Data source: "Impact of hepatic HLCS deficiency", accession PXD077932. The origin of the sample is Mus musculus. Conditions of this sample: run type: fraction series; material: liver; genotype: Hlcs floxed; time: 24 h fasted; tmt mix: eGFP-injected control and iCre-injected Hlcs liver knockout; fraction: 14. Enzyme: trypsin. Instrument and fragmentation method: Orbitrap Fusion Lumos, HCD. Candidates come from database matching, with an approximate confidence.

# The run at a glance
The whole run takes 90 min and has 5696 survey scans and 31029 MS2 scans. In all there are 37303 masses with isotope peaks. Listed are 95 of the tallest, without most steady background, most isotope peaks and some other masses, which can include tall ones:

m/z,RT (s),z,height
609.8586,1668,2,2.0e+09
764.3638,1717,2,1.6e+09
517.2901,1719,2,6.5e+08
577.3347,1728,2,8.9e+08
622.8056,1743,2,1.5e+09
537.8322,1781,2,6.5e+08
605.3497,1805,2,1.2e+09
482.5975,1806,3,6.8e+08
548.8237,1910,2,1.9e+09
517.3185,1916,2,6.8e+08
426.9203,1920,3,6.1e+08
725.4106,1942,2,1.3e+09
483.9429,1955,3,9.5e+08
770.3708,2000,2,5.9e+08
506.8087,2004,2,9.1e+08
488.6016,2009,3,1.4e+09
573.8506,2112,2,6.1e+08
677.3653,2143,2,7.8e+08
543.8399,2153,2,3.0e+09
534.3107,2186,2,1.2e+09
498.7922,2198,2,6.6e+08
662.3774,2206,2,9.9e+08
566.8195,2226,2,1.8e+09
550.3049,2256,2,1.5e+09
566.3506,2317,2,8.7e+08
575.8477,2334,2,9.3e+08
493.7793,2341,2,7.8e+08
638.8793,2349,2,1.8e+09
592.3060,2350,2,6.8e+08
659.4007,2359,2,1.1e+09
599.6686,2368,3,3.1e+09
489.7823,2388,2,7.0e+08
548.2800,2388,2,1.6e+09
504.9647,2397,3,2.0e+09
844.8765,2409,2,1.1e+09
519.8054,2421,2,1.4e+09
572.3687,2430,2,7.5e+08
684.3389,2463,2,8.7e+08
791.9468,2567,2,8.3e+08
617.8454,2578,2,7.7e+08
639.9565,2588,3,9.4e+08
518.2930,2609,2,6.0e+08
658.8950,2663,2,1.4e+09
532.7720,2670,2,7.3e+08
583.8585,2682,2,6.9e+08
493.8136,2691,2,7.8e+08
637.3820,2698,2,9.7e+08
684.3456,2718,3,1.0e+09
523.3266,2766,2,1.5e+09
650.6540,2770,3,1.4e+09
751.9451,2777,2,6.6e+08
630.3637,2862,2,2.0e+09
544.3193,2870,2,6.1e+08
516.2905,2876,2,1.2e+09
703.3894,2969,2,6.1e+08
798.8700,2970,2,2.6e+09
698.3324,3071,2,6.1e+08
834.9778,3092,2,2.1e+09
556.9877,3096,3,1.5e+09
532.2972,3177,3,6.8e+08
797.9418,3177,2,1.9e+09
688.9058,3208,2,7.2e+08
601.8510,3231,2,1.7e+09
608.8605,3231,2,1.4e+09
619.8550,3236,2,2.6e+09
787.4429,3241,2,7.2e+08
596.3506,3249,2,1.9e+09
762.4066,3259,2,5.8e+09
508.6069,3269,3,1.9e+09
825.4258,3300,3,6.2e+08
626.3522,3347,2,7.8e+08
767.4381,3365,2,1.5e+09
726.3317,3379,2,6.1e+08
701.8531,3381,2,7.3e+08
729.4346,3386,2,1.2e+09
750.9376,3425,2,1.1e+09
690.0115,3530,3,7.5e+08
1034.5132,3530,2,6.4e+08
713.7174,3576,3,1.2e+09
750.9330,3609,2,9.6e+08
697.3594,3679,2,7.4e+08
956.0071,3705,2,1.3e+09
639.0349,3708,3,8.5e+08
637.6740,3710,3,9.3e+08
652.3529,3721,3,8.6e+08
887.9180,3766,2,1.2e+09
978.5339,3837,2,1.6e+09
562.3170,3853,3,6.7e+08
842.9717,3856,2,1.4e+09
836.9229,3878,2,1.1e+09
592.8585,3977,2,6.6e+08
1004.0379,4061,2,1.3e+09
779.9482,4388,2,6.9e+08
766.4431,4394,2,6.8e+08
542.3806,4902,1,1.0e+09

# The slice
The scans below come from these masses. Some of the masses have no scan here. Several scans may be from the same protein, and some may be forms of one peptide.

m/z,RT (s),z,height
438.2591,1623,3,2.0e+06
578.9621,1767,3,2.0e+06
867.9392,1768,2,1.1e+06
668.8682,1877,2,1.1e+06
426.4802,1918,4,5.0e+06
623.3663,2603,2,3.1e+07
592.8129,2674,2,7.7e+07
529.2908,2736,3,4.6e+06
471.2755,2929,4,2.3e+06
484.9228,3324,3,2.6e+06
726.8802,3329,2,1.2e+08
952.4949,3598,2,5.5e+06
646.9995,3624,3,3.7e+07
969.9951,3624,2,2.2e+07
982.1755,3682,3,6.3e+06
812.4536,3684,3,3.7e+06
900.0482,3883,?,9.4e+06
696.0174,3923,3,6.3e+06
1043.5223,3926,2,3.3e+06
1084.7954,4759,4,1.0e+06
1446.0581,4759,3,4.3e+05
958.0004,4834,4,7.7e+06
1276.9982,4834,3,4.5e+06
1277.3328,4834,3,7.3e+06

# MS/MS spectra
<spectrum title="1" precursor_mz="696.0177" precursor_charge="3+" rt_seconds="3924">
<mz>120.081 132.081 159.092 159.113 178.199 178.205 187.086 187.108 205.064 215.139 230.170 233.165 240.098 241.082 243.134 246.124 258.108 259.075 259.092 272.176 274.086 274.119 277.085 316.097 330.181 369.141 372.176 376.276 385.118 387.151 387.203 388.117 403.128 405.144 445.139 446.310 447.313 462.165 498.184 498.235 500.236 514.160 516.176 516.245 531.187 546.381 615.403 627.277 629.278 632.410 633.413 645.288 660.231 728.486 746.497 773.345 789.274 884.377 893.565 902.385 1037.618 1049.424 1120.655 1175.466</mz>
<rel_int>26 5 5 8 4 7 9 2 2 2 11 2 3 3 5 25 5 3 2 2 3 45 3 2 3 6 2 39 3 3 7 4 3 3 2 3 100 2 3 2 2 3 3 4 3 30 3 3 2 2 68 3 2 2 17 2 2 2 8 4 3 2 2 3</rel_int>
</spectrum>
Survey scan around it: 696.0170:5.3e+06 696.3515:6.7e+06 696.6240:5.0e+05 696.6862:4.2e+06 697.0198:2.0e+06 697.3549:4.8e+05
Labelled peaks:
- 447.31: y2
- 633.41: y4
- 274.12: b2
- 376.28: y1
- 546.38: y3
- 120.08: immonium F
- 246.12: a2
- 746.50: y5
- 230.17: whole tag
- 159.11: SV-CO internal
- 893.57: y6
- 387.20: b3
- 369.14: EEQ-H2O internal
- 258.11: EQ internal
- 243.13: IE internal
- 159.09: immonium W
- 516.25: b4
- 902.39: b7
- 241.08: EE-H2O internal
- 405.14: QEM[+15.9949] internal
- 240.10: EQ-H2O internal
- 1175.47: b10-H2O
- 259.08: EM[+15.9949]-H2O internal
- 645.29: b5
- 1037.62: y8
- 277.09: EM[+15.9949] internal
- 387.15: EEQ internal
- 615.40: y4-H2O
- 627.28: b5-H2O
- 372.18: IEE internal
- 205.06: M[+15.9949]G internal
- 187.11: SV internal
- 259.09: EE internal
- 215.14: IE-CO internal
- 500.24: IEEQ internal
- 773.35: b6
- 884.38: b7-H2O
- 1120.66: y9-CH4SO
- 728.49: y5-H2O
- 462.17: QEM[+15.9949]G internal
- 498.24: b4-H2O
- 1049.42: b8
Assignment: SWIEEQEM[+15.9949]GSFLSVAK[+229.1629]
P(correct): 99%

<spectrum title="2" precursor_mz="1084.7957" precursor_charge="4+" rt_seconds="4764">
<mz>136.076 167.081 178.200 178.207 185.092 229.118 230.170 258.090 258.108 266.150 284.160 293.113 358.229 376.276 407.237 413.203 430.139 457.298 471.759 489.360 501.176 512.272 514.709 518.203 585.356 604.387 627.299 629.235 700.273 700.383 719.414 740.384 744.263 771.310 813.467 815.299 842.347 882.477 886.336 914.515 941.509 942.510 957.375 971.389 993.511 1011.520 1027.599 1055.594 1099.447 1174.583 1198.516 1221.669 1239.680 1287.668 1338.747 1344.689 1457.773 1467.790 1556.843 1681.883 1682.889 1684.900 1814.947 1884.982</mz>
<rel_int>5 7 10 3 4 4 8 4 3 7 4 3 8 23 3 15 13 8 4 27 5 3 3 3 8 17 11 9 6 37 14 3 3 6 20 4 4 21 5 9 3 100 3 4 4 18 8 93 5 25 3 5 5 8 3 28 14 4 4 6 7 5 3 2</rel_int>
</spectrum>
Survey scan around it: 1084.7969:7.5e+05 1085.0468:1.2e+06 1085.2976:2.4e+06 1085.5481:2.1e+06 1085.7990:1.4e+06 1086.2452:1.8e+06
Labelled peaks:
- 942.51: b6
- 1055.59: b7
- 700.38: b4
- 1344.69: y9
- 489.36: y2
- 1174.58: y7
- 376.28: y1
- 882.48: y5
- 813.47: b5
- 1011.52: y6
- 604.39: y3
- 413.20: PSVE internal
- 719.41: y4
- 1457.77: y10
- 430.14: DPC[+57.0215]G internal
- 627.30: PSVEVD internal
- 914.52: a6
- 629.24: PC[+57.0215]GDAQ internal
- 1027.60: a7
- 230.17: whole tag
- 1287.67: y8
- 358.23: b1
- 585.36: b3
- 457.30: b2
- 167.08: PS-H2O internal
- 266.15: PSV-H2O internal
- 1682.89: b13 iso1
- 1681.88: b13
- 501.18: PC[+57.0215]GDA internal
- 1221.67: b9-H2O
- 1684.90: y13
- 136.08: immonium Y
- 1239.68: b9
- 185.09: PS internal
- 1467.79: b11
- 1556.84: y11
- 258.09: PC[+57.0215] internal
- 284.16: PSV internal
- 993.51: y6-H2O
- 229.12: DL internal
- 512.27: PSVEV internal
- 1338.75: b10
- 293.11: YE internal
- 258.11: AEG internal
- 1884.98: y15
Assignment: [+229.1629]-QVQDLELPSVEVDPC[+57.0215]GDAQAAAEGAVLGLYEYDDLK[+229.1629]
P(correct): 99%

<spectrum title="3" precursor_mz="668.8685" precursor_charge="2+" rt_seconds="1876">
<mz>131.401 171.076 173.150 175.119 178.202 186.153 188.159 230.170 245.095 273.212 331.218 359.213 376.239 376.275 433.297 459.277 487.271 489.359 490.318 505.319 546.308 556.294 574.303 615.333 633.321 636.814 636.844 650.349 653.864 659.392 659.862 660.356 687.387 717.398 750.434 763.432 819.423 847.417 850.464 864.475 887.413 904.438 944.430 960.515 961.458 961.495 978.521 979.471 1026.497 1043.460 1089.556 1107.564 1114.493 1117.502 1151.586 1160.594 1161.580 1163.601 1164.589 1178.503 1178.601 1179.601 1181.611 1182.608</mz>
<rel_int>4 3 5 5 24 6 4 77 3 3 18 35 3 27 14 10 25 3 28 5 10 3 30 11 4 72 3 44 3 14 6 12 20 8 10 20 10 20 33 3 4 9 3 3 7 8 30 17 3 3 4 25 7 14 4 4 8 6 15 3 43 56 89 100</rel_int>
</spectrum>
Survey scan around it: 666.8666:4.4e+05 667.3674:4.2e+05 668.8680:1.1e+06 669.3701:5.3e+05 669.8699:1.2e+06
Labelled peaks:
- 230.17: whole tag
- 650.35: y4
- 359.21: b1
- 850.46: y6
- 978.52: y7
- 574.30: b3
- 490.32: y3
- 376.28: y1
- 487.27: b2
- 847.42: b5
- 687.39: b4
- 763.43: y5
- 331.22: a1
- 433.30: y2
- 659.39: a4
- 660.36: parent-NH3²⁺
- 546.31: a3
- 819.42: a5
- 459.28: a2
- 904.44: b6
- 961.50: y7-NH3
- 961.46: b7
- 659.86: parent-H2O²⁺
- 633.32: y4-NH3
- 887.41: b6-NH3
- 944.43: b7-NH3
- 960.52: y7-H2O
- 556.29: b3-H2O
Assignment: [+229.1629]-EQSLC[+57.0215]GGK[+229.1629]
P(correct): 99%

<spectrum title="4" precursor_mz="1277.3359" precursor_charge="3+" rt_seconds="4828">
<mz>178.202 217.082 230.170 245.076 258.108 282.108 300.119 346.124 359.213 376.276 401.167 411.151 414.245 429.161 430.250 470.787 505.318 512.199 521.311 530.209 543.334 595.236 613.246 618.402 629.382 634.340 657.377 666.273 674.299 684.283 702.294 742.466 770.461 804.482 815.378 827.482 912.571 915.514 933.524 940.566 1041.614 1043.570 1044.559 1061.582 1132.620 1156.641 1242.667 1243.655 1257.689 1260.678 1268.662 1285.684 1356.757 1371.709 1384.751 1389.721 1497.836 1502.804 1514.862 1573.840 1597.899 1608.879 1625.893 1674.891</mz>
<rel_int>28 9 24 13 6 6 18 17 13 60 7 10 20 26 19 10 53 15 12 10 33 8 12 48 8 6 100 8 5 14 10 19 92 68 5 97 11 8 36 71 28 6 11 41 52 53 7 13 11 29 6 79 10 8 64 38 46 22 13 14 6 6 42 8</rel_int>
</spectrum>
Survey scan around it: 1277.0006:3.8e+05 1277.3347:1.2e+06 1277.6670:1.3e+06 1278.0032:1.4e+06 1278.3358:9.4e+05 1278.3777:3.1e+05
Labelled peaks:
- 657.38: b4
- 827.48: b6
- 770.46: b5
- 1285.68: b10
- 940.57: b7
- 804.48: y4
- 1384.75: b11
- 376.28: y1
- 1156.64: b9
- 505.32: y2
- 1132.62: y7
- 618.40: y3
- 1497.84: b12
- 1625.89: b13
- 1061.58: y6
- 1389.72: y9
- 933.52: y5
- 543.33: b3
- 1260.68: y8
- 1041.61: b8
- 429.16: PSDE internal
- 230.17: whole tag
- 1502.80: y10
- 742.47: a5
- 430.25: b2
- 300.12: PSD internal
- 346.12: TDE internal
- 1573.84: y11
- 245.08: DE internal
- 359.21: b1
- 1243.66: y8-NH3
- 1257.69: a10
- 1044.56: y6-NH3
- 912.57: a7
- 1356.76: a11
- 530.21: PSDET internal
- 217.08: TD internal
- 915.51: y5-H2O
- 629.38: a4
- 1371.71: y9-H2O
- 1674.89: y12
- 1242.67: y8-H2O
- 258.11: EQ internal
- 282.11: PSD-H2O internal
- 1597.90: a13
- 1268.66: b10-NH3
- 1043.57: y6-H2O
- 1608.88: b13-NH3
Assignment: [+229.1629]-EALNIGLTDEVLQPSDETTALEQAQEWLEK[+229.1629] at M+1
P(correct): 99%

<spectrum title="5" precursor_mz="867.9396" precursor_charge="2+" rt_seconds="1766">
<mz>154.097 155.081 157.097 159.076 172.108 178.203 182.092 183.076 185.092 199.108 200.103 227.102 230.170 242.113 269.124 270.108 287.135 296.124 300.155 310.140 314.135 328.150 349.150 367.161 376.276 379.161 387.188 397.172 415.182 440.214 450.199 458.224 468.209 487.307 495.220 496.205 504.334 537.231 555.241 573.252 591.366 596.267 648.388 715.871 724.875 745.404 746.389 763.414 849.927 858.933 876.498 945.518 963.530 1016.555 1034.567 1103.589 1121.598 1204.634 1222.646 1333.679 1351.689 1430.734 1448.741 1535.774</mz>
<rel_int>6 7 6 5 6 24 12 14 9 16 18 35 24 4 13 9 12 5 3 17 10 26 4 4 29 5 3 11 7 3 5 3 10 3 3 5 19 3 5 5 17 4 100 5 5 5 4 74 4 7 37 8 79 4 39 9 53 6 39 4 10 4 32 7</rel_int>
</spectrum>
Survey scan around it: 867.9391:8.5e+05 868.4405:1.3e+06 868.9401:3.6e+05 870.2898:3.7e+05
Labelled peaks:
- 648.39: y4
- 963.53: y7
- 763.41: y5
- 1121.60: y9
- 1222.65: y10
- 1034.57: y8
- 876.50: y6
- 227.10: PE internal
- 1448.74: y12
- 376.28: y1
- 328.15: PET internal
- 230.17: whole tag
- 504.33: y2
- 200.10: b2
- 310.14: PET-H2O internal
- 591.37: y3
- 199.11: PE-CO internal
- 183.08: b2-NH3
- 269.12: b3-H2O
- 182.09: b2-H2O
- 287.14: b3
- 314.14: SPE internal
- 1351.69: y11
- 270.11: b3-NH3
- 185.09: SP internal
- 1103.59: y9-H2O
- 945.52: y7-H2O
- 1535.77: y13
- 858.93: parent-H2O²⁺
- 415.18: SPET internal
- 157.10: SP-CO internal
- 1204.63: y10-H2O
- 172.11: a2
- 715.87: y12-H2O²⁺
- 724.88: y12²⁺
- 496.21: b5-NH3
- 573.25: PETSAS internal
- 296.12: SPE-H2O internal
- 745.40: y5-H2O
- 159.08: AS internal
- 1016.56: y8-H2O
- 746.39: y5-NH3
- 1333.68: y11-H2O
- 1430.73: y12-H2O
- 367.16: b4-NH3
- 596.27: b6-H2O
- 487.31: y2-NH3
- 495.22: b5-H2O
- 387.19: ASLD internal
Assignment: QASPETSASLDGSQK[+229.1629]
P(correct): 99%

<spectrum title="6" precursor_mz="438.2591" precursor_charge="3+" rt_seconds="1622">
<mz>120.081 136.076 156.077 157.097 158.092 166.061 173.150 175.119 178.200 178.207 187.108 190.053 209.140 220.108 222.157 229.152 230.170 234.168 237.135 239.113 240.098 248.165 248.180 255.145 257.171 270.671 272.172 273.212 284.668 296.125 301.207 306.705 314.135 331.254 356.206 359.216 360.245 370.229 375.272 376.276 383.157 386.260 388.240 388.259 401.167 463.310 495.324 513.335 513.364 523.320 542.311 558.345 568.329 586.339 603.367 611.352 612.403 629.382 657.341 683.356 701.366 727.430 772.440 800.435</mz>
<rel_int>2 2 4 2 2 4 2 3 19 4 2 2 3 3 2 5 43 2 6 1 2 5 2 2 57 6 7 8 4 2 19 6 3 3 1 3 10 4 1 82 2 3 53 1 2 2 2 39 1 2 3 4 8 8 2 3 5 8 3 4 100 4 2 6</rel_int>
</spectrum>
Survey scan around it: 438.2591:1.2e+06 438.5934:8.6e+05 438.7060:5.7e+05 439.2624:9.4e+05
Labelled peaks:
- 701.37: b5
- 376.28: y1
- 257.17: y2²⁺
- 388.24: b2
- 230.17: whole tag
- 513.34: y2
- 301.21: b1
- 360.25: a2
- 568.33: b4-H2O
- 273.21: a1
- 586.34: b4
- 306.71: y3²⁺
- 800.44: b6
- 237.14: VH internal
- 612.40: y3
- 558.35: a4
- 683.36: b5-H2O
- 727.43: y4
- 370.23: b2-H2O
- 314.14: PTD internal
- 209.14: VH-CO internal
- 401.17: SPTD internal
- 772.44: a6
- 495.32: y2-H2O
- 296.13: PTD-H2O internal
Assignment: [+229.1629]-ASPTDVHK[+229.1629]
P(correct): 99%

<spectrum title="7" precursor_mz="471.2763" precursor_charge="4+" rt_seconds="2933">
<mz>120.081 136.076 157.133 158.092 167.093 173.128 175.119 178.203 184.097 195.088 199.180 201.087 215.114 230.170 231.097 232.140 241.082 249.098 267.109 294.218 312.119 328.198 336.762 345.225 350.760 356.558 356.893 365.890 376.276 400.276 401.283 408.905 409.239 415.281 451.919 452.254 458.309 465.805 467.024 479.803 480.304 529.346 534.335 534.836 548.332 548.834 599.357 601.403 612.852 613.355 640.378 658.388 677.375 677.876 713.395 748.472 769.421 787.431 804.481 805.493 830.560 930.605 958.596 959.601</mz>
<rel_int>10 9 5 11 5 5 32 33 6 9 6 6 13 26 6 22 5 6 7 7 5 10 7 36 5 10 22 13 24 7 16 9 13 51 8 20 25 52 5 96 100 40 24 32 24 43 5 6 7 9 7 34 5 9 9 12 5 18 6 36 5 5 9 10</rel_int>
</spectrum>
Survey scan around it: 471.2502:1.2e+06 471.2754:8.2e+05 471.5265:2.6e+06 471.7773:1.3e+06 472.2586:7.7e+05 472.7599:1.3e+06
Labelled peaks:
- 480.30: b4²⁺ iso1
- 479.80: b4²⁺
- 415.28: b3²⁺
- 529.35: y5
- 345.23: y3
- 658.39: y6
- 175.12: y1
- 230.17: whole tag
- 458.31: y4
- 548.33: b5²⁺
- 232.14: y2
- 787.43: y7
- 409.24: b6³⁺ iso1
- 365.89: b5³⁺
- 215.11: y2-NH3
- 158.09: y1-NH3
- 328.20: y3-NH3
- 959.60: b4 iso1
- 408.91: b6³⁺
- 958.60: b4
- 613.36: b6²⁺ iso1
- 677.88: b7²⁺ iso1
- 451.92: b7³⁺
- 640.38: y6-H2O
- 612.85: b6²⁺
- 294.22: b1²⁺
- 267.11: EH internal
- 201.09: EA internal
- 249.10: EH-H2O internal
- 677.38: b7²⁺
- 350.76: b2²⁺
- 930.61: a4
- 467.02: parent-NH3⁴⁺
Assignment: [+229.1629]-K[+229.1629]LEEHEEALLGR
P(correct): 99%

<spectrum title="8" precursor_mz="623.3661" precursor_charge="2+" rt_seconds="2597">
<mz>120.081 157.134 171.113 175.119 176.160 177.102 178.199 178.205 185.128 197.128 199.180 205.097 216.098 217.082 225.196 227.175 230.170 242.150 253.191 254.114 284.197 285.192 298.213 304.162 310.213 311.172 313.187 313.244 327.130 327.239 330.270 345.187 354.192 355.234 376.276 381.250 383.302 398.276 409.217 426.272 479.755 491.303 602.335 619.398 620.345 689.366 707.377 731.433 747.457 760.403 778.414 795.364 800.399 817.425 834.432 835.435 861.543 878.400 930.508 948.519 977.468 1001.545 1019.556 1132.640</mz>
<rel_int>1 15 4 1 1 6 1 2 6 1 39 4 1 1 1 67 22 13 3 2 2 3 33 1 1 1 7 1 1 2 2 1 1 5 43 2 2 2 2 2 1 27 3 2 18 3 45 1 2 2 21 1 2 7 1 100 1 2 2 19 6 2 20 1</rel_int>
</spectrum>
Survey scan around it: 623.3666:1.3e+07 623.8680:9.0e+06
Labelled peaks:
- 376.28: y1
- 298.21: b3
- 491.30: y2
- 230.17: whole tag
- 948.52: y7
- 620.35: y3
- 157.13: a2
- 242.15: ALG internal
- 185.13: b2
- 355.23: b4
- 602.34: y3-H2O
- 327.24: a4
- 930.51: y7-H2O
- 1132.64: y9
Assignment: LALGGLTEDK[+229.1629]
P(correct): 70%
Not ruled out: LALGLGTEDK[+229.1629], probability 30%
The order of two neighbouring residues is in doubt.

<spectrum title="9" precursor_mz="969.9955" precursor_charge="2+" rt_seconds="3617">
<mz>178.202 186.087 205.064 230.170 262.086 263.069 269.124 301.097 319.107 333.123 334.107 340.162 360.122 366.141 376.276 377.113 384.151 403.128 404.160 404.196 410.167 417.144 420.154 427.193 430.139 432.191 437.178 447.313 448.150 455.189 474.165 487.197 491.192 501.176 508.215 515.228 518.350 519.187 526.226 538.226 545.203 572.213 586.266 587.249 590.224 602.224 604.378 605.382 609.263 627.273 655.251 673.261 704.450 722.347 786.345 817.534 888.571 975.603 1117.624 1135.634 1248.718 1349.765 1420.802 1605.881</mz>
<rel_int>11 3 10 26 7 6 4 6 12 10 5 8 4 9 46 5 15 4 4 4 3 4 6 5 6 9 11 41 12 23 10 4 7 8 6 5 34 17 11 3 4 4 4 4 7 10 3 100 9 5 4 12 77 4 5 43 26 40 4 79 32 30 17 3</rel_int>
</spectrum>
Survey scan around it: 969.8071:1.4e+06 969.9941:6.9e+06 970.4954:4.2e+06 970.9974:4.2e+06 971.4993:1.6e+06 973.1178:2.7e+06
Labelled peaks:
- 605.38: y4
- 1135.63: y9
- 704.45: y5
- 376.28: y1
- 817.53: y6
- 447.31: y2
- 975.60: y8
- 518.35: y3
- 1248.72: y10
- 1349.77: y11
- 888.57: y7
- 230.17: whole tag
- 455.19: b6-CH4SO
- 519.19: b6
- 1420.80: y12
- 384.15: b5-CH4SO
- 448.15: b5
- 673.26: b8-H2O
- 319.11: C[+57.0215]SA internal
- 526.23: b7-CH4SO
- 333.12: M[+15.9949]GGA internal
- 205.06: M[+15.9949]G internal
- 432.19: IC[+57.0215]SA internal
- 501.18: b6-H2O
- 262.09: M[+15.9949]GG internal
- 491.19: a6
- 590.22: b7
- 430.14: b5-H2O
- 263.07: DM[+15.9949] internal
- 301.10: C[+57.0215]SA-H2O internal
- 420.15: a5
- 334.11: b3
- 627.27: b8-CH4SO
- 377.11: DM[+15.9949]GG internal
- 786.35: b9-H2O
- 1117.62: y9-H2O
- 572.21: b7-H2O
- 186.09: GGA internal
- 1605.88: y15
Assignment: ADM[+15.9949]GGAATIC[+57.0215]SAIVSAAK[+229.1629]
P(correct): 99%

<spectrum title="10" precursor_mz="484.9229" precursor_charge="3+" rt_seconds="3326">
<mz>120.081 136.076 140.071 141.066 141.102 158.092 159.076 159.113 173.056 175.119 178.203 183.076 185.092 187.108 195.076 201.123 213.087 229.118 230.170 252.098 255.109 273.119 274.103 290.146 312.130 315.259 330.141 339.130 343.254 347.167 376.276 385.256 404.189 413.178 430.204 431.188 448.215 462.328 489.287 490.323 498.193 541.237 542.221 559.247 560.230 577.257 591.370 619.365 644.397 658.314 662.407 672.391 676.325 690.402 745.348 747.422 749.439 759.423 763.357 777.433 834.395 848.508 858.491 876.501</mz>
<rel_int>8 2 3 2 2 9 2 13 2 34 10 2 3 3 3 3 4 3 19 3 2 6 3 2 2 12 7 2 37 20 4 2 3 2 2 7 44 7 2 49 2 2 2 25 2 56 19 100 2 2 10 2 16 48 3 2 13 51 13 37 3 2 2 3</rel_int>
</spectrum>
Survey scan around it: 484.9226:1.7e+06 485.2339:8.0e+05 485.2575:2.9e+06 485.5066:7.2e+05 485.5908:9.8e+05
Labelled peaks:
- 619.37: b3
- 577.26: y5
- 759.42: b5-H2O
- 490.32: b2
- 690.40: b4
- 448.22: y4
- 777.43: b5
- 343.25: b1
- 175.12: y1
- 559.25: y5-H2O
- 347.17: y3
- 591.37: a3
- 230.17: whole tag
- 676.33: y6
- 763.36: y7
- 749.44: a5
- 159.11: SV-CO internal
- 315.26: a1
- 662.41: a4
- 158.09: y1-NH3
- 120.08: immonium F
- 462.33: a2
- 330.14: y3-NH3
- 431.19: y4-NH3
- 273.12: y2-NH3
- 229.12: VE internal
- 201.12: VE-CO internal
- 187.11: SV internal
- 745.35: y7-H2O
- 274.10: TGD internal
- 876.50: b6
- 834.40: y8
- 858.49: b6-H2O
- 560.23: y5-NH3
- 290.15: y2
- 141.07: AS-H2O internal
- 430.20: y4-H2O
- 658.31: y6-H2O
- 173.06: GD internal
- 159.08: AS internal
- 672.39: b4-H2O
- 848.51: a6
Assignment: [+229.1629]-LFEASVETGDR
P(correct): 99%

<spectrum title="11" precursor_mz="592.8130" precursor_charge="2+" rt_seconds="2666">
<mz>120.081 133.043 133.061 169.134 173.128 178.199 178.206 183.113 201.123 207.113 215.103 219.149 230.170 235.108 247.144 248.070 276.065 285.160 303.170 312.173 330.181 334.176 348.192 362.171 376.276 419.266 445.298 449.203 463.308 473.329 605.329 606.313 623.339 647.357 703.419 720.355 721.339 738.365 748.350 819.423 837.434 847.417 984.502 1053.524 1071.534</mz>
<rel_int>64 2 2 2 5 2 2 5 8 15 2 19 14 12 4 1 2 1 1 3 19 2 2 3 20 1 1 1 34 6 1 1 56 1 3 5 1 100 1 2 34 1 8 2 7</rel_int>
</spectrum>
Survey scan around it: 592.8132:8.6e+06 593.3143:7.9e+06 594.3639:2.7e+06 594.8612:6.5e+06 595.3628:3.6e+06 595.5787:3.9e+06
Labelled peaks:
- 623.34: y3
- 463.31: y2
- 376.28: y1
- 230.17: whole tag
- 133.04: immonium C(cam)
- 445.30: y2-H2O
- 605.33: y3-H2O
- 606.31: y3-NH3
Assignment: [+229.1629]-M[+15.9949]GGAC[+57.0215]SK[+229.1629]
P(correct): 50%

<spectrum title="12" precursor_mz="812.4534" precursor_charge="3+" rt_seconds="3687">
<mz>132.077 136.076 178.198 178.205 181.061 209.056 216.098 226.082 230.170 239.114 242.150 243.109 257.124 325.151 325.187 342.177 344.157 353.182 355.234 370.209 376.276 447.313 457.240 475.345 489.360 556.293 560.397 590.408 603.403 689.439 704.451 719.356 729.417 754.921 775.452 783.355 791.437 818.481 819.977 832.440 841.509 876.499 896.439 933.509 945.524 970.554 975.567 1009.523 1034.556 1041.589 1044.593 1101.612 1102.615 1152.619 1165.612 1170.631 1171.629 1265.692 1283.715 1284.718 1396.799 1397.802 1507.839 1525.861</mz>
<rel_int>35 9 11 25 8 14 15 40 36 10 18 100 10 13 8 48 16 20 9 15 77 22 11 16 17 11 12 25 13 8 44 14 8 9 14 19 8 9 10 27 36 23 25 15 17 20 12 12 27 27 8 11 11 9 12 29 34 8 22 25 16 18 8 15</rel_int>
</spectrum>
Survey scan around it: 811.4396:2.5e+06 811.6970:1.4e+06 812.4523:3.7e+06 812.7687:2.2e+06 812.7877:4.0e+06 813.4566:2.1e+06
Labelled peaks:
- 243.11: b2
- 376.28: y1
- 342.18: b3
- 704.45: y4
- 226.08: b2-NH3
- 841.51: y5
- 230.17: whole tag
- 1171.63: y8 iso1
- 1170.63: y8
- 1041.59: y7
- 590.41: y3
- 1284.72: y9 iso1
- 1283.72: y9
- 970.55: y6
- 1397.80: y10 iso1
- 242.15: QL internal
- 489.36: y2
- 344.16: SQQ internal
- 1396.80: y10
- 216.10: SQ internal
- 370.21: QQL internal
- 325.15: b3-NH3
- 457.24: LSQQ internal
- 257.12: QQ internal
- 355.23: LQL internal
- 1507.84: y11-NH3
Assignment: NQVLSQQLQLLEAEHNTLK[+229.1629]
P(correct): 99%

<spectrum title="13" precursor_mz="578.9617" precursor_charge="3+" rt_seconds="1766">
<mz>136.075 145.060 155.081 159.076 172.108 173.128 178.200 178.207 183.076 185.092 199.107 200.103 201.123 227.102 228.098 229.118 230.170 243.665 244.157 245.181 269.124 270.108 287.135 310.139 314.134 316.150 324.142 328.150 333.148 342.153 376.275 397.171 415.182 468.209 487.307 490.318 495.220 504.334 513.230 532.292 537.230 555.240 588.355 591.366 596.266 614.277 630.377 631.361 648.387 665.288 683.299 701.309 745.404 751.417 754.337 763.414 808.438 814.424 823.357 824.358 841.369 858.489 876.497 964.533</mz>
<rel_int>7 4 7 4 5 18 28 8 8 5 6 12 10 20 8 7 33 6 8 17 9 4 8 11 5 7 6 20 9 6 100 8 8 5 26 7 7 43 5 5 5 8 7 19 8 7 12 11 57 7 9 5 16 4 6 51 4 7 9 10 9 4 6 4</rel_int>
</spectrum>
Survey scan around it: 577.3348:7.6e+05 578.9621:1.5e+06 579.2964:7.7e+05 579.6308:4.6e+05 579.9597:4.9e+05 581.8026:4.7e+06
Same neutral mass as scan 5, at another charge and at about the same time. Shared peaks include scan 5's b2, b3, y1, y2, y3, y4, y5 and y6.
Labelled peaks:
- 376.28: y1
- 648.39: y4
- 763.41: y5
- 504.33: y2
- 230.17: whole tag
- 487.31: y2-NH3
- 227.10: PE internal
- 328.15: PET internal
- 591.37: y3
- 173.13: SL-CO internal
- 745.40: y5-H2O
- 200.10: b2
- 630.38: y4-H2O
- 310.14: PET-H2O internal
- 631.36: y4-NH3
- 201.12: SL internal
- 683.30: b7-H2O
- 841.37: b9-H2O
- 269.12: b3-H2O
- 596.27: b6-H2O
- 244.16: y2-NH3²⁺
- 415.18: SPET internal
- 183.08: b2-NH3
- 287.14: b3
- 229.12: LD internal
- 495.22: b5-H2O
- 614.28: b6
- 316.15: SLD internal
- 199.11: PE-CO internal
- 876.50: y6
- 754.34: b8-H2O
- 314.13: SPE internal
- 701.31: b7
- 172.11: a2
- 185.09: SP internal
- 513.23: b5
- 858.49: y6-H2O
- 145.06: GS internal
- 159.08: AS internal
- 270.11: b3-NH3
Assignment: QASPETSASLDGSQK[+229.1629]
P(correct): 99%

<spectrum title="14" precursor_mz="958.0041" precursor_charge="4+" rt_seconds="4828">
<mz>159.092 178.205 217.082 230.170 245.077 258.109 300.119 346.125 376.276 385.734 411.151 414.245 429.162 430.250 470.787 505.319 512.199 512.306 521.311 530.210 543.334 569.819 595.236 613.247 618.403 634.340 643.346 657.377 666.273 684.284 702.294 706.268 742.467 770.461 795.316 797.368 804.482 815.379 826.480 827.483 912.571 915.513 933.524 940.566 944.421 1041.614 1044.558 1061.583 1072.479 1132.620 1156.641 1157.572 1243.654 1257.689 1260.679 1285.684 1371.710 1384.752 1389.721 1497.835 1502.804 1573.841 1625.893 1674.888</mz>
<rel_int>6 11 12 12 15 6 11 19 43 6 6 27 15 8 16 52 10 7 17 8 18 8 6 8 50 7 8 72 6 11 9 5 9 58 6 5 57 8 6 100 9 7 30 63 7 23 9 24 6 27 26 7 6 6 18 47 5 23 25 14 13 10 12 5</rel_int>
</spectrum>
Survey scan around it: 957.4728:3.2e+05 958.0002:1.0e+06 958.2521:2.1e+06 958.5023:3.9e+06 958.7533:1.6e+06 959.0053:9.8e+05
Labelled peaks:
- 827.48: b6
- 657.38: b4
- 940.57: b7
- 770.46: b5
- 804.48: y4
- 505.32: y2
- 618.40: y3
- 1285.68: b10
- 376.28: y1
- 933.52: y5
- 1132.62: y7
- 1156.64: b9
- 1389.72: y9
- 1061.58: y6
- 1041.61: b8
- 1384.75: b11
- 346.13: TDE internal
- 1260.68: y8
- 543.33: b3
- 245.08: DE internal
- 429.16: PSDE internal
- 1497.84: b12
- 1502.80: y10
- 217.08: TD internal
- 230.17: whole tag
- 1625.89: b13
- 300.12: PSD internal
- 1573.84: y11
- 1044.56: y6-NH3
- 912.57: a7
- 742.47: a5
- 430.25: b2
- 530.21: PSDET internal
- 1157.57: y18-H2O²⁺
- 915.51: y5-H2O
- 1243.65: y8-NH3
- 159.09: immonium W
- 1257.69: a10
- 258.11: EQ internal
- 1371.71: y9-H2O
- 1674.89: y12
Assignment: [+229.1629]-EALNIGLTDEVLQPSDETTALEQAQEWLEK[+229.1629]
P(correct): 99%

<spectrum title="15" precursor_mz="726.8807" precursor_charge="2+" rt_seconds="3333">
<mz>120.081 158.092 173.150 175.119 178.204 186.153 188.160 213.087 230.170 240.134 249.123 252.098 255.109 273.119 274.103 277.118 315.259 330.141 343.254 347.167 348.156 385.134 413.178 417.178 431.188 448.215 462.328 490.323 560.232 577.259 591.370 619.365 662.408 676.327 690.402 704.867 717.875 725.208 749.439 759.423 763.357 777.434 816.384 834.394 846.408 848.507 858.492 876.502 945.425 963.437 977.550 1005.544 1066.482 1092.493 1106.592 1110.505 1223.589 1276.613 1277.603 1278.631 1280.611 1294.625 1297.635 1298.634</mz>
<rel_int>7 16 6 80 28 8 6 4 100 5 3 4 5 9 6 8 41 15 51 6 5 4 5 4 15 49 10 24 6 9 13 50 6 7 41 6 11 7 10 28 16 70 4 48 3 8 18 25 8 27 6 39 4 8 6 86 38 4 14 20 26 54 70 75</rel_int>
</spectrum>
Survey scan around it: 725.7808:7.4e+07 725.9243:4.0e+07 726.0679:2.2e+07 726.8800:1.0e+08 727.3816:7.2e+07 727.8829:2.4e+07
Same neutral mass as scan 10, in a different charge state and at about the same time. The peaks in common include that scan's b6, y1, y3, y4, y5, y6, y7 and y8.
Labelled peaks:
- 230.17: whole tag
- 1110.51: y10
- 175.12: y1
- 777.43: b5
- 343.25: b1
- 619.37: b3
- 448.22: y4
- 834.39: y8
- 315.26: a1
- 690.40: b4
- 1005.54: b7
- 759.42: b5-H2O
- 963.44: y9
- 876.50: b6
- 490.32: b2
- 1278.63: b10
- 858.49: b6-H2O
- 158.09: y1-NH3
- 763.36: y7
- 330.14: y3-NH3
- 431.19: y4-NH3
- 591.37: a3
- 717.88: parent-H2O²⁺
- 749.44: a5
- 462.33: a2
- 273.12: y2-NH3
- 577.26: y5
- 945.43: y9-H2O
- 1092.49: y10-H2O
- 277.12: FE internal
- 848.51: a6
- 676.33: y6
- 120.08: immonium F
- 347.17: y3
- 560.23: y5-NH3
- 1106.59: b8
- 662.41: a4
- 274.10: TGD internal
- 977.55: a7
- 348.16: FEA internal
- 816.38: y8-H2O
- 249.12: FE-CO internal
Assignment: [+229.1629]-LFEASVETGDR
P(correct): 99%

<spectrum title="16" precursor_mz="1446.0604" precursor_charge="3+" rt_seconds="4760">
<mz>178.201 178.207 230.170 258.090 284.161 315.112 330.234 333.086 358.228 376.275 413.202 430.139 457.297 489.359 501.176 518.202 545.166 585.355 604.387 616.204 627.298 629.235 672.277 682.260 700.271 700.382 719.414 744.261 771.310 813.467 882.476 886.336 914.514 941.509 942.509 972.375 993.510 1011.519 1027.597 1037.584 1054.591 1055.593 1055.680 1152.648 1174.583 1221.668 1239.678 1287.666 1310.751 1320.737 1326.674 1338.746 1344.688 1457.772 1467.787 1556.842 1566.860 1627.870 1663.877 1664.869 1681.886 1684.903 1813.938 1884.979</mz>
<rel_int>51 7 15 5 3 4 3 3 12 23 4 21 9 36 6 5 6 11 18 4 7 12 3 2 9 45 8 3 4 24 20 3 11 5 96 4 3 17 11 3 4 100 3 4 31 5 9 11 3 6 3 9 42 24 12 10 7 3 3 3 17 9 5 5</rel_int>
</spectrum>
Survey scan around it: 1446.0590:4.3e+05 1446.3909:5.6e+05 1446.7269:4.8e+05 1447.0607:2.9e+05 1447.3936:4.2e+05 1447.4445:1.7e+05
The same neutral mass as scan 2, in a different charge state and at about the same time. Recurring here: that scan's y6, y7, y8, y9, y10, y11, y13 and y15.
Labelled peaks:
- 1055.59: b7
- 942.51: b6
- 700.38: b4
- 1344.69: y9
- 489.36: y2
- 1174.58: y7
- 1457.77: y10
- 813.47: b5
- 376.28: y1
- 430.14: DPC[+57.0215]G internal
- 882.48: y5
- 604.39: y3
- 1011.52: y6
- 1681.89: b13
- 230.17: whole tag
- 629.24: PC[+57.0215]GDAQ internal
- 358.23: b1
- 1467.79: b11
- 914.51: a6
- 1287.67: y8
- 1027.60: a7
- 585.36: b3
- 1556.84: y11
- 1239.68: b9
- 1684.90: y13
- 1338.75: b10
- 457.30: b2
- 719.41: y4
- 1566.86: b12
- 627.30: PSVEVD internal
- 1320.74: b10-H2O
- 501.18: PC[+57.0215]GDA internal
- 1813.94: y14
- 1884.98: y15
- 258.09: PC[+57.0215] internal
- 1221.67: b9-H2O
- 413.20: PSVE internal
- 1152.65: b8
- 315.11: PC[+57.0215]G internal
- 333.09: C[+57.0215]GD internal
- 1037.58: b7-H2O
- 1664.87: b13-NH3
- 993.51: y6-H2O
- 284.16: PSV internal
- 1627.87: y12
- 1326.67: y9-H2O
- 330.23: a1
- 1310.75: a10
- 1663.88: b13-H2O
Assignment: [+229.1629]-QVQDLELPSVEVDPC[+57.0215]GDAQAAAEGAVLGLYEYDDLK[+229.1629]
P(correct): 99%

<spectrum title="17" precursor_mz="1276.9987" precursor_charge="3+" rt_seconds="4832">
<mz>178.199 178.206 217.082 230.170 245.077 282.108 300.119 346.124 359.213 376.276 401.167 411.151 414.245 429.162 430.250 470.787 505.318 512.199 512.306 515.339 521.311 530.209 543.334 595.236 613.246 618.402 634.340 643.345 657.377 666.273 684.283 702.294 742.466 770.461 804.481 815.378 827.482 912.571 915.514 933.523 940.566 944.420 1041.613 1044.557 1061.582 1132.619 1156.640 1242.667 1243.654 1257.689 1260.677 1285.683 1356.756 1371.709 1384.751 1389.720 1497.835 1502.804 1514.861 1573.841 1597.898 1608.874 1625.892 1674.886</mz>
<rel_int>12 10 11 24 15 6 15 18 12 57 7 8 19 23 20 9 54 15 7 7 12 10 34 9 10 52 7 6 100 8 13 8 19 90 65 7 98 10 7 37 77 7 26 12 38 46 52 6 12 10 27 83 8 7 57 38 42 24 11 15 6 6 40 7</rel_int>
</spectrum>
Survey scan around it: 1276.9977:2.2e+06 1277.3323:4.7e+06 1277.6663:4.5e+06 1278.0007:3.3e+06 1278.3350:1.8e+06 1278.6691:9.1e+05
Same neutral mass as scan 14, in a different charge state and at about the same time. Recurring here: scan 14's y5, y6, y7, y8, y9, y10, y11 and y12.
Labelled peaks:
- 657.38: b4
- 827.48: b6
- 770.46: b5
- 1285.68: b10
- 940.57: b7
- 804.48: y4
- 1384.75: b11
- 376.28: y1
- 505.32: y2
- 1156.64: b9
- 618.40: y3
- 1132.62: y7
- 1497.84: b12
- 1625.89: b13
- 1061.58: y6
- 1389.72: y9
- 933.52: y5
- 543.33: b3
- 1260.68: y8
- 1041.61: b8
- 1502.80: y10
- 230.17: whole tag
- 429.16: PSDE internal
- 430.25: b2
- 742.47: a5
- 346.12: TDE internal
- 300.12: PSD internal
- 245.08: DE internal
- 1573.84: y11
- 1243.65: y8-NH3
- 1044.56: y6-NH3
- 359.21: b1
- 217.08: TD internal
- 912.57: a7
- 530.21: PSDET internal
- 1257.69: a10
- 1356.76: a11
- 1371.71: y9-H2O
- 1674.89: y12
- 515.34: a3
- 915.51: y5-H2O
- 1597.90: a13
- 1242.67: y8-H2O
- 1608.87: b13-NH3
- 282.11: PSD-H2O internal
Assignment: [+229.1629]-EALNIGLTDEVLQPSDETTALEQAQEWLEK[+229.1629]
P(correct): 99%

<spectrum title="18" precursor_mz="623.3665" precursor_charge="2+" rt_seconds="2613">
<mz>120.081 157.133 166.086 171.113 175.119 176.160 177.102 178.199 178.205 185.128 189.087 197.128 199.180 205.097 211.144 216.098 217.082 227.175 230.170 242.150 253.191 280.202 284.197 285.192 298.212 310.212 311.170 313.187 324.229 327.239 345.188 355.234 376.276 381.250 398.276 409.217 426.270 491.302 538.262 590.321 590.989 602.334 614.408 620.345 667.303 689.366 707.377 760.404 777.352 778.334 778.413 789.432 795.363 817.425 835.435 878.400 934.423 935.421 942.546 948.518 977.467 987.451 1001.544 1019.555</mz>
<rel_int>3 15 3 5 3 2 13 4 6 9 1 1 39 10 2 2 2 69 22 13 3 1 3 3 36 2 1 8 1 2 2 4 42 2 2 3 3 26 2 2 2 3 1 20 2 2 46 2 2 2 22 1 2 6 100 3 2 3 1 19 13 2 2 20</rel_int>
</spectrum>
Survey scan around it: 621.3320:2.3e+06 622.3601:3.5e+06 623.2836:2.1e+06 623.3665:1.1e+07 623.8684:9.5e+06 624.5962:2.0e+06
Labelled peaks:
- 376.28: y1
- 298.21: b3
- 491.30: y2
- 230.17: whole tag
- 620.35: y3
- 948.52: y7
- 157.13: a2
- 242.15: ALG internal
- 185.13: b2
- 355.23: b4
- 602.33: y3-H2O
- 327.24: a4
- 280.20: b3-H2O
Assignment: LALGGLTEDK[+229.1629]
P(correct): 60%
Not ruled out: LALGLGTEDK[+229.1629], probability 40%
The order of two neighbouring residues is in doubt.

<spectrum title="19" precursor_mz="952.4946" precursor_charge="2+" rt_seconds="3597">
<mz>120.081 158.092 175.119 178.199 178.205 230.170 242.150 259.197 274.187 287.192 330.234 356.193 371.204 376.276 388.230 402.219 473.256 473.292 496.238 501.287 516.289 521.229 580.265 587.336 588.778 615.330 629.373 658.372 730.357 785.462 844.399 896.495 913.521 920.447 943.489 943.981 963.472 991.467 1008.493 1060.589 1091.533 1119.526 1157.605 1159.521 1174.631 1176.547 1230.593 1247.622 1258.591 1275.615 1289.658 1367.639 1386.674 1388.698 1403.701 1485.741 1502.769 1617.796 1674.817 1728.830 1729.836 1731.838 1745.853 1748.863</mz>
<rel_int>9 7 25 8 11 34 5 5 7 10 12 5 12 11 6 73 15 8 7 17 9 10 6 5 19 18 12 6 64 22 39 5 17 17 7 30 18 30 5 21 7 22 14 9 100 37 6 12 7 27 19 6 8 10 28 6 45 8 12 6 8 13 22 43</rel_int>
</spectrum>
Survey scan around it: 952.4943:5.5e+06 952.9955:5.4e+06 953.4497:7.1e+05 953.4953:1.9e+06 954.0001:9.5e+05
Labelled peaks:
- 1174.63: y10
- 402.22: b2
- 730.36: b5
- 1502.77: y13
- 844.40: b6
- 1176.55: b9
- 230.17: whole tag
- 943.98: parent-NH3²⁺
- 991.47: b7
- 1403.70: y12
- 1275.62: b10
- 175.12: y1
- 1119.53: b8
- 785.46: y7
- 1060.59: y9
- 1289.66: y11
- 615.33: b4
- 963.47: a7
- 501.29: b3
- 913.52: y8
- 1157.61: y10-NH3
- 629.37: y5
- 1247.62: a10
- 371.20: y3-NH3
- 1388.70: b11
- 287.19: b1
- 1159.52: b9-NH3
- 516.29: y4
- 120.08: immonium F
- 1617.80: y14
- 1386.67: y12-NH3
- 473.29: a3
- 1091.53: a8
- 943.49: parent-H2O²⁺
- 274.19: y2
- 158.09: y1-NH3
- 1258.59: b10-NH3
- 1485.74: y13-NH3
- 388.23: y3
- 259.20: a1
- 242.15: LQ internal
- 587.34: a4
- 356.19: LQN internal
- 896.50: y8-NH3
Assignment: [+229.1629]-GDVNDNFQGVLQNVR
P(correct): 99%

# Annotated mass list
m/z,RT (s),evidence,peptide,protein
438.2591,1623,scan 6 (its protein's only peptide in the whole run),[+229.1629]-ASPTDVHK[+229.1629],Ppp1r18 (rests on one peptide)
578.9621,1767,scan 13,QASPETSASLDGSQK[+229.1629],Golgb1
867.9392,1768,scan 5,QASPETSASLDGSQK[+229.1629],Golgb1
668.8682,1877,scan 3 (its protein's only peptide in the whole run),[+229.1629]-EQSLC[+57.0215]GGK[+229.1629],Itgb2 (rests on one peptide)
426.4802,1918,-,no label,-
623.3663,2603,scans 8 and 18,LALGGLTEDK[+229.1629] (uncertain),"Golgb1, if the peptide is right"
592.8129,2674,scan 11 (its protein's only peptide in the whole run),[+229.1629]-M[+15.9949]GGAC[+57.0215]SK[+229.1629] (only a guess),"Uncharacterized protein (Q9D4J2), if the peptide is right (rests on one peptide)"
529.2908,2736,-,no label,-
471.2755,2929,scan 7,[+229.1629]-K[+229.1629]LEEHEEALLGR,Golgb1
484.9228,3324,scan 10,[+229.1629]-LFEASVETGDR,Lap3
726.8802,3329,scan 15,[+229.1629]-LFEASVETGDR,Lap3
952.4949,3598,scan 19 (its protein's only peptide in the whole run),[+229.1629]-GDVNDNFQGVLQNVR,Thbs1 (rests on one peptide)
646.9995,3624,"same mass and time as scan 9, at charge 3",ADM[+15.9949]GGAATIC[+57.0215]SAIVSAAK[+229.1629],Lap3
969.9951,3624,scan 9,ADM[+15.9949]GGAATIC[+57.0215]SAIVSAAK[+229.1629],Lap3
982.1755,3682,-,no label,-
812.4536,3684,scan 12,NQVLSQQLQLLEAEHNTLK[+229.1629],Golgb1
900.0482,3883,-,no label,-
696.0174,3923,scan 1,SWIEEQEM[+15.9949]GSFLSVAK[+229.1629],Lap3
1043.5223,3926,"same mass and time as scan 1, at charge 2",SWIEEQEM[+15.9949]GSFLSVAK[+229.1629],Lap3
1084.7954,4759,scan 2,[+229.1629]-QVQDLELPSVEVDPC[+57.0215]GDAQAAAEGAVLGLYEYDDLK[+229.1629],Lap3
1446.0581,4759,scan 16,[+229.1629]-QVQDLELPSVEVDPC[+57.0215]GDAQAAAEGAVLGLYEYDDLK[+229.1629],Lap3
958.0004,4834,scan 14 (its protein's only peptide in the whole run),[+229.1629]-EALNIGLTDEVLQPSDETTALEQAQEWLEK[+229.1629],Echdc1 (rests on one peptide)
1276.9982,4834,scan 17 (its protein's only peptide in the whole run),[+229.1629]-EALNIGLTDEVLQPSDETTALEQAQEWLEK[+229.1629],Echdc1 (rests on one peptide)
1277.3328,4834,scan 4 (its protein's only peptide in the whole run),[+229.1629]-EALNIGLTDEVLQPSDETTALEQAQEWLEK[+229.1629] at M+1,Echdc1 (rests on one peptide)

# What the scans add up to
- Scans 1, 2, 9, 10, 15 and 16: 4 peptides of Cytosol aminopeptidase (Lap3, Q9CPY7). These scans cover residues 131-166, 238-253, 304-321 and 418-428 of its 519 residues.
- Scans 5, 7, 12 and 13: 3 peptides of Golgb1 protein (Golgb1, B2RWW2). These scans cover residues 268-279, 297-315 and 2987-3001 of its 3238 residues. Scans 8 and 18 may belong here too.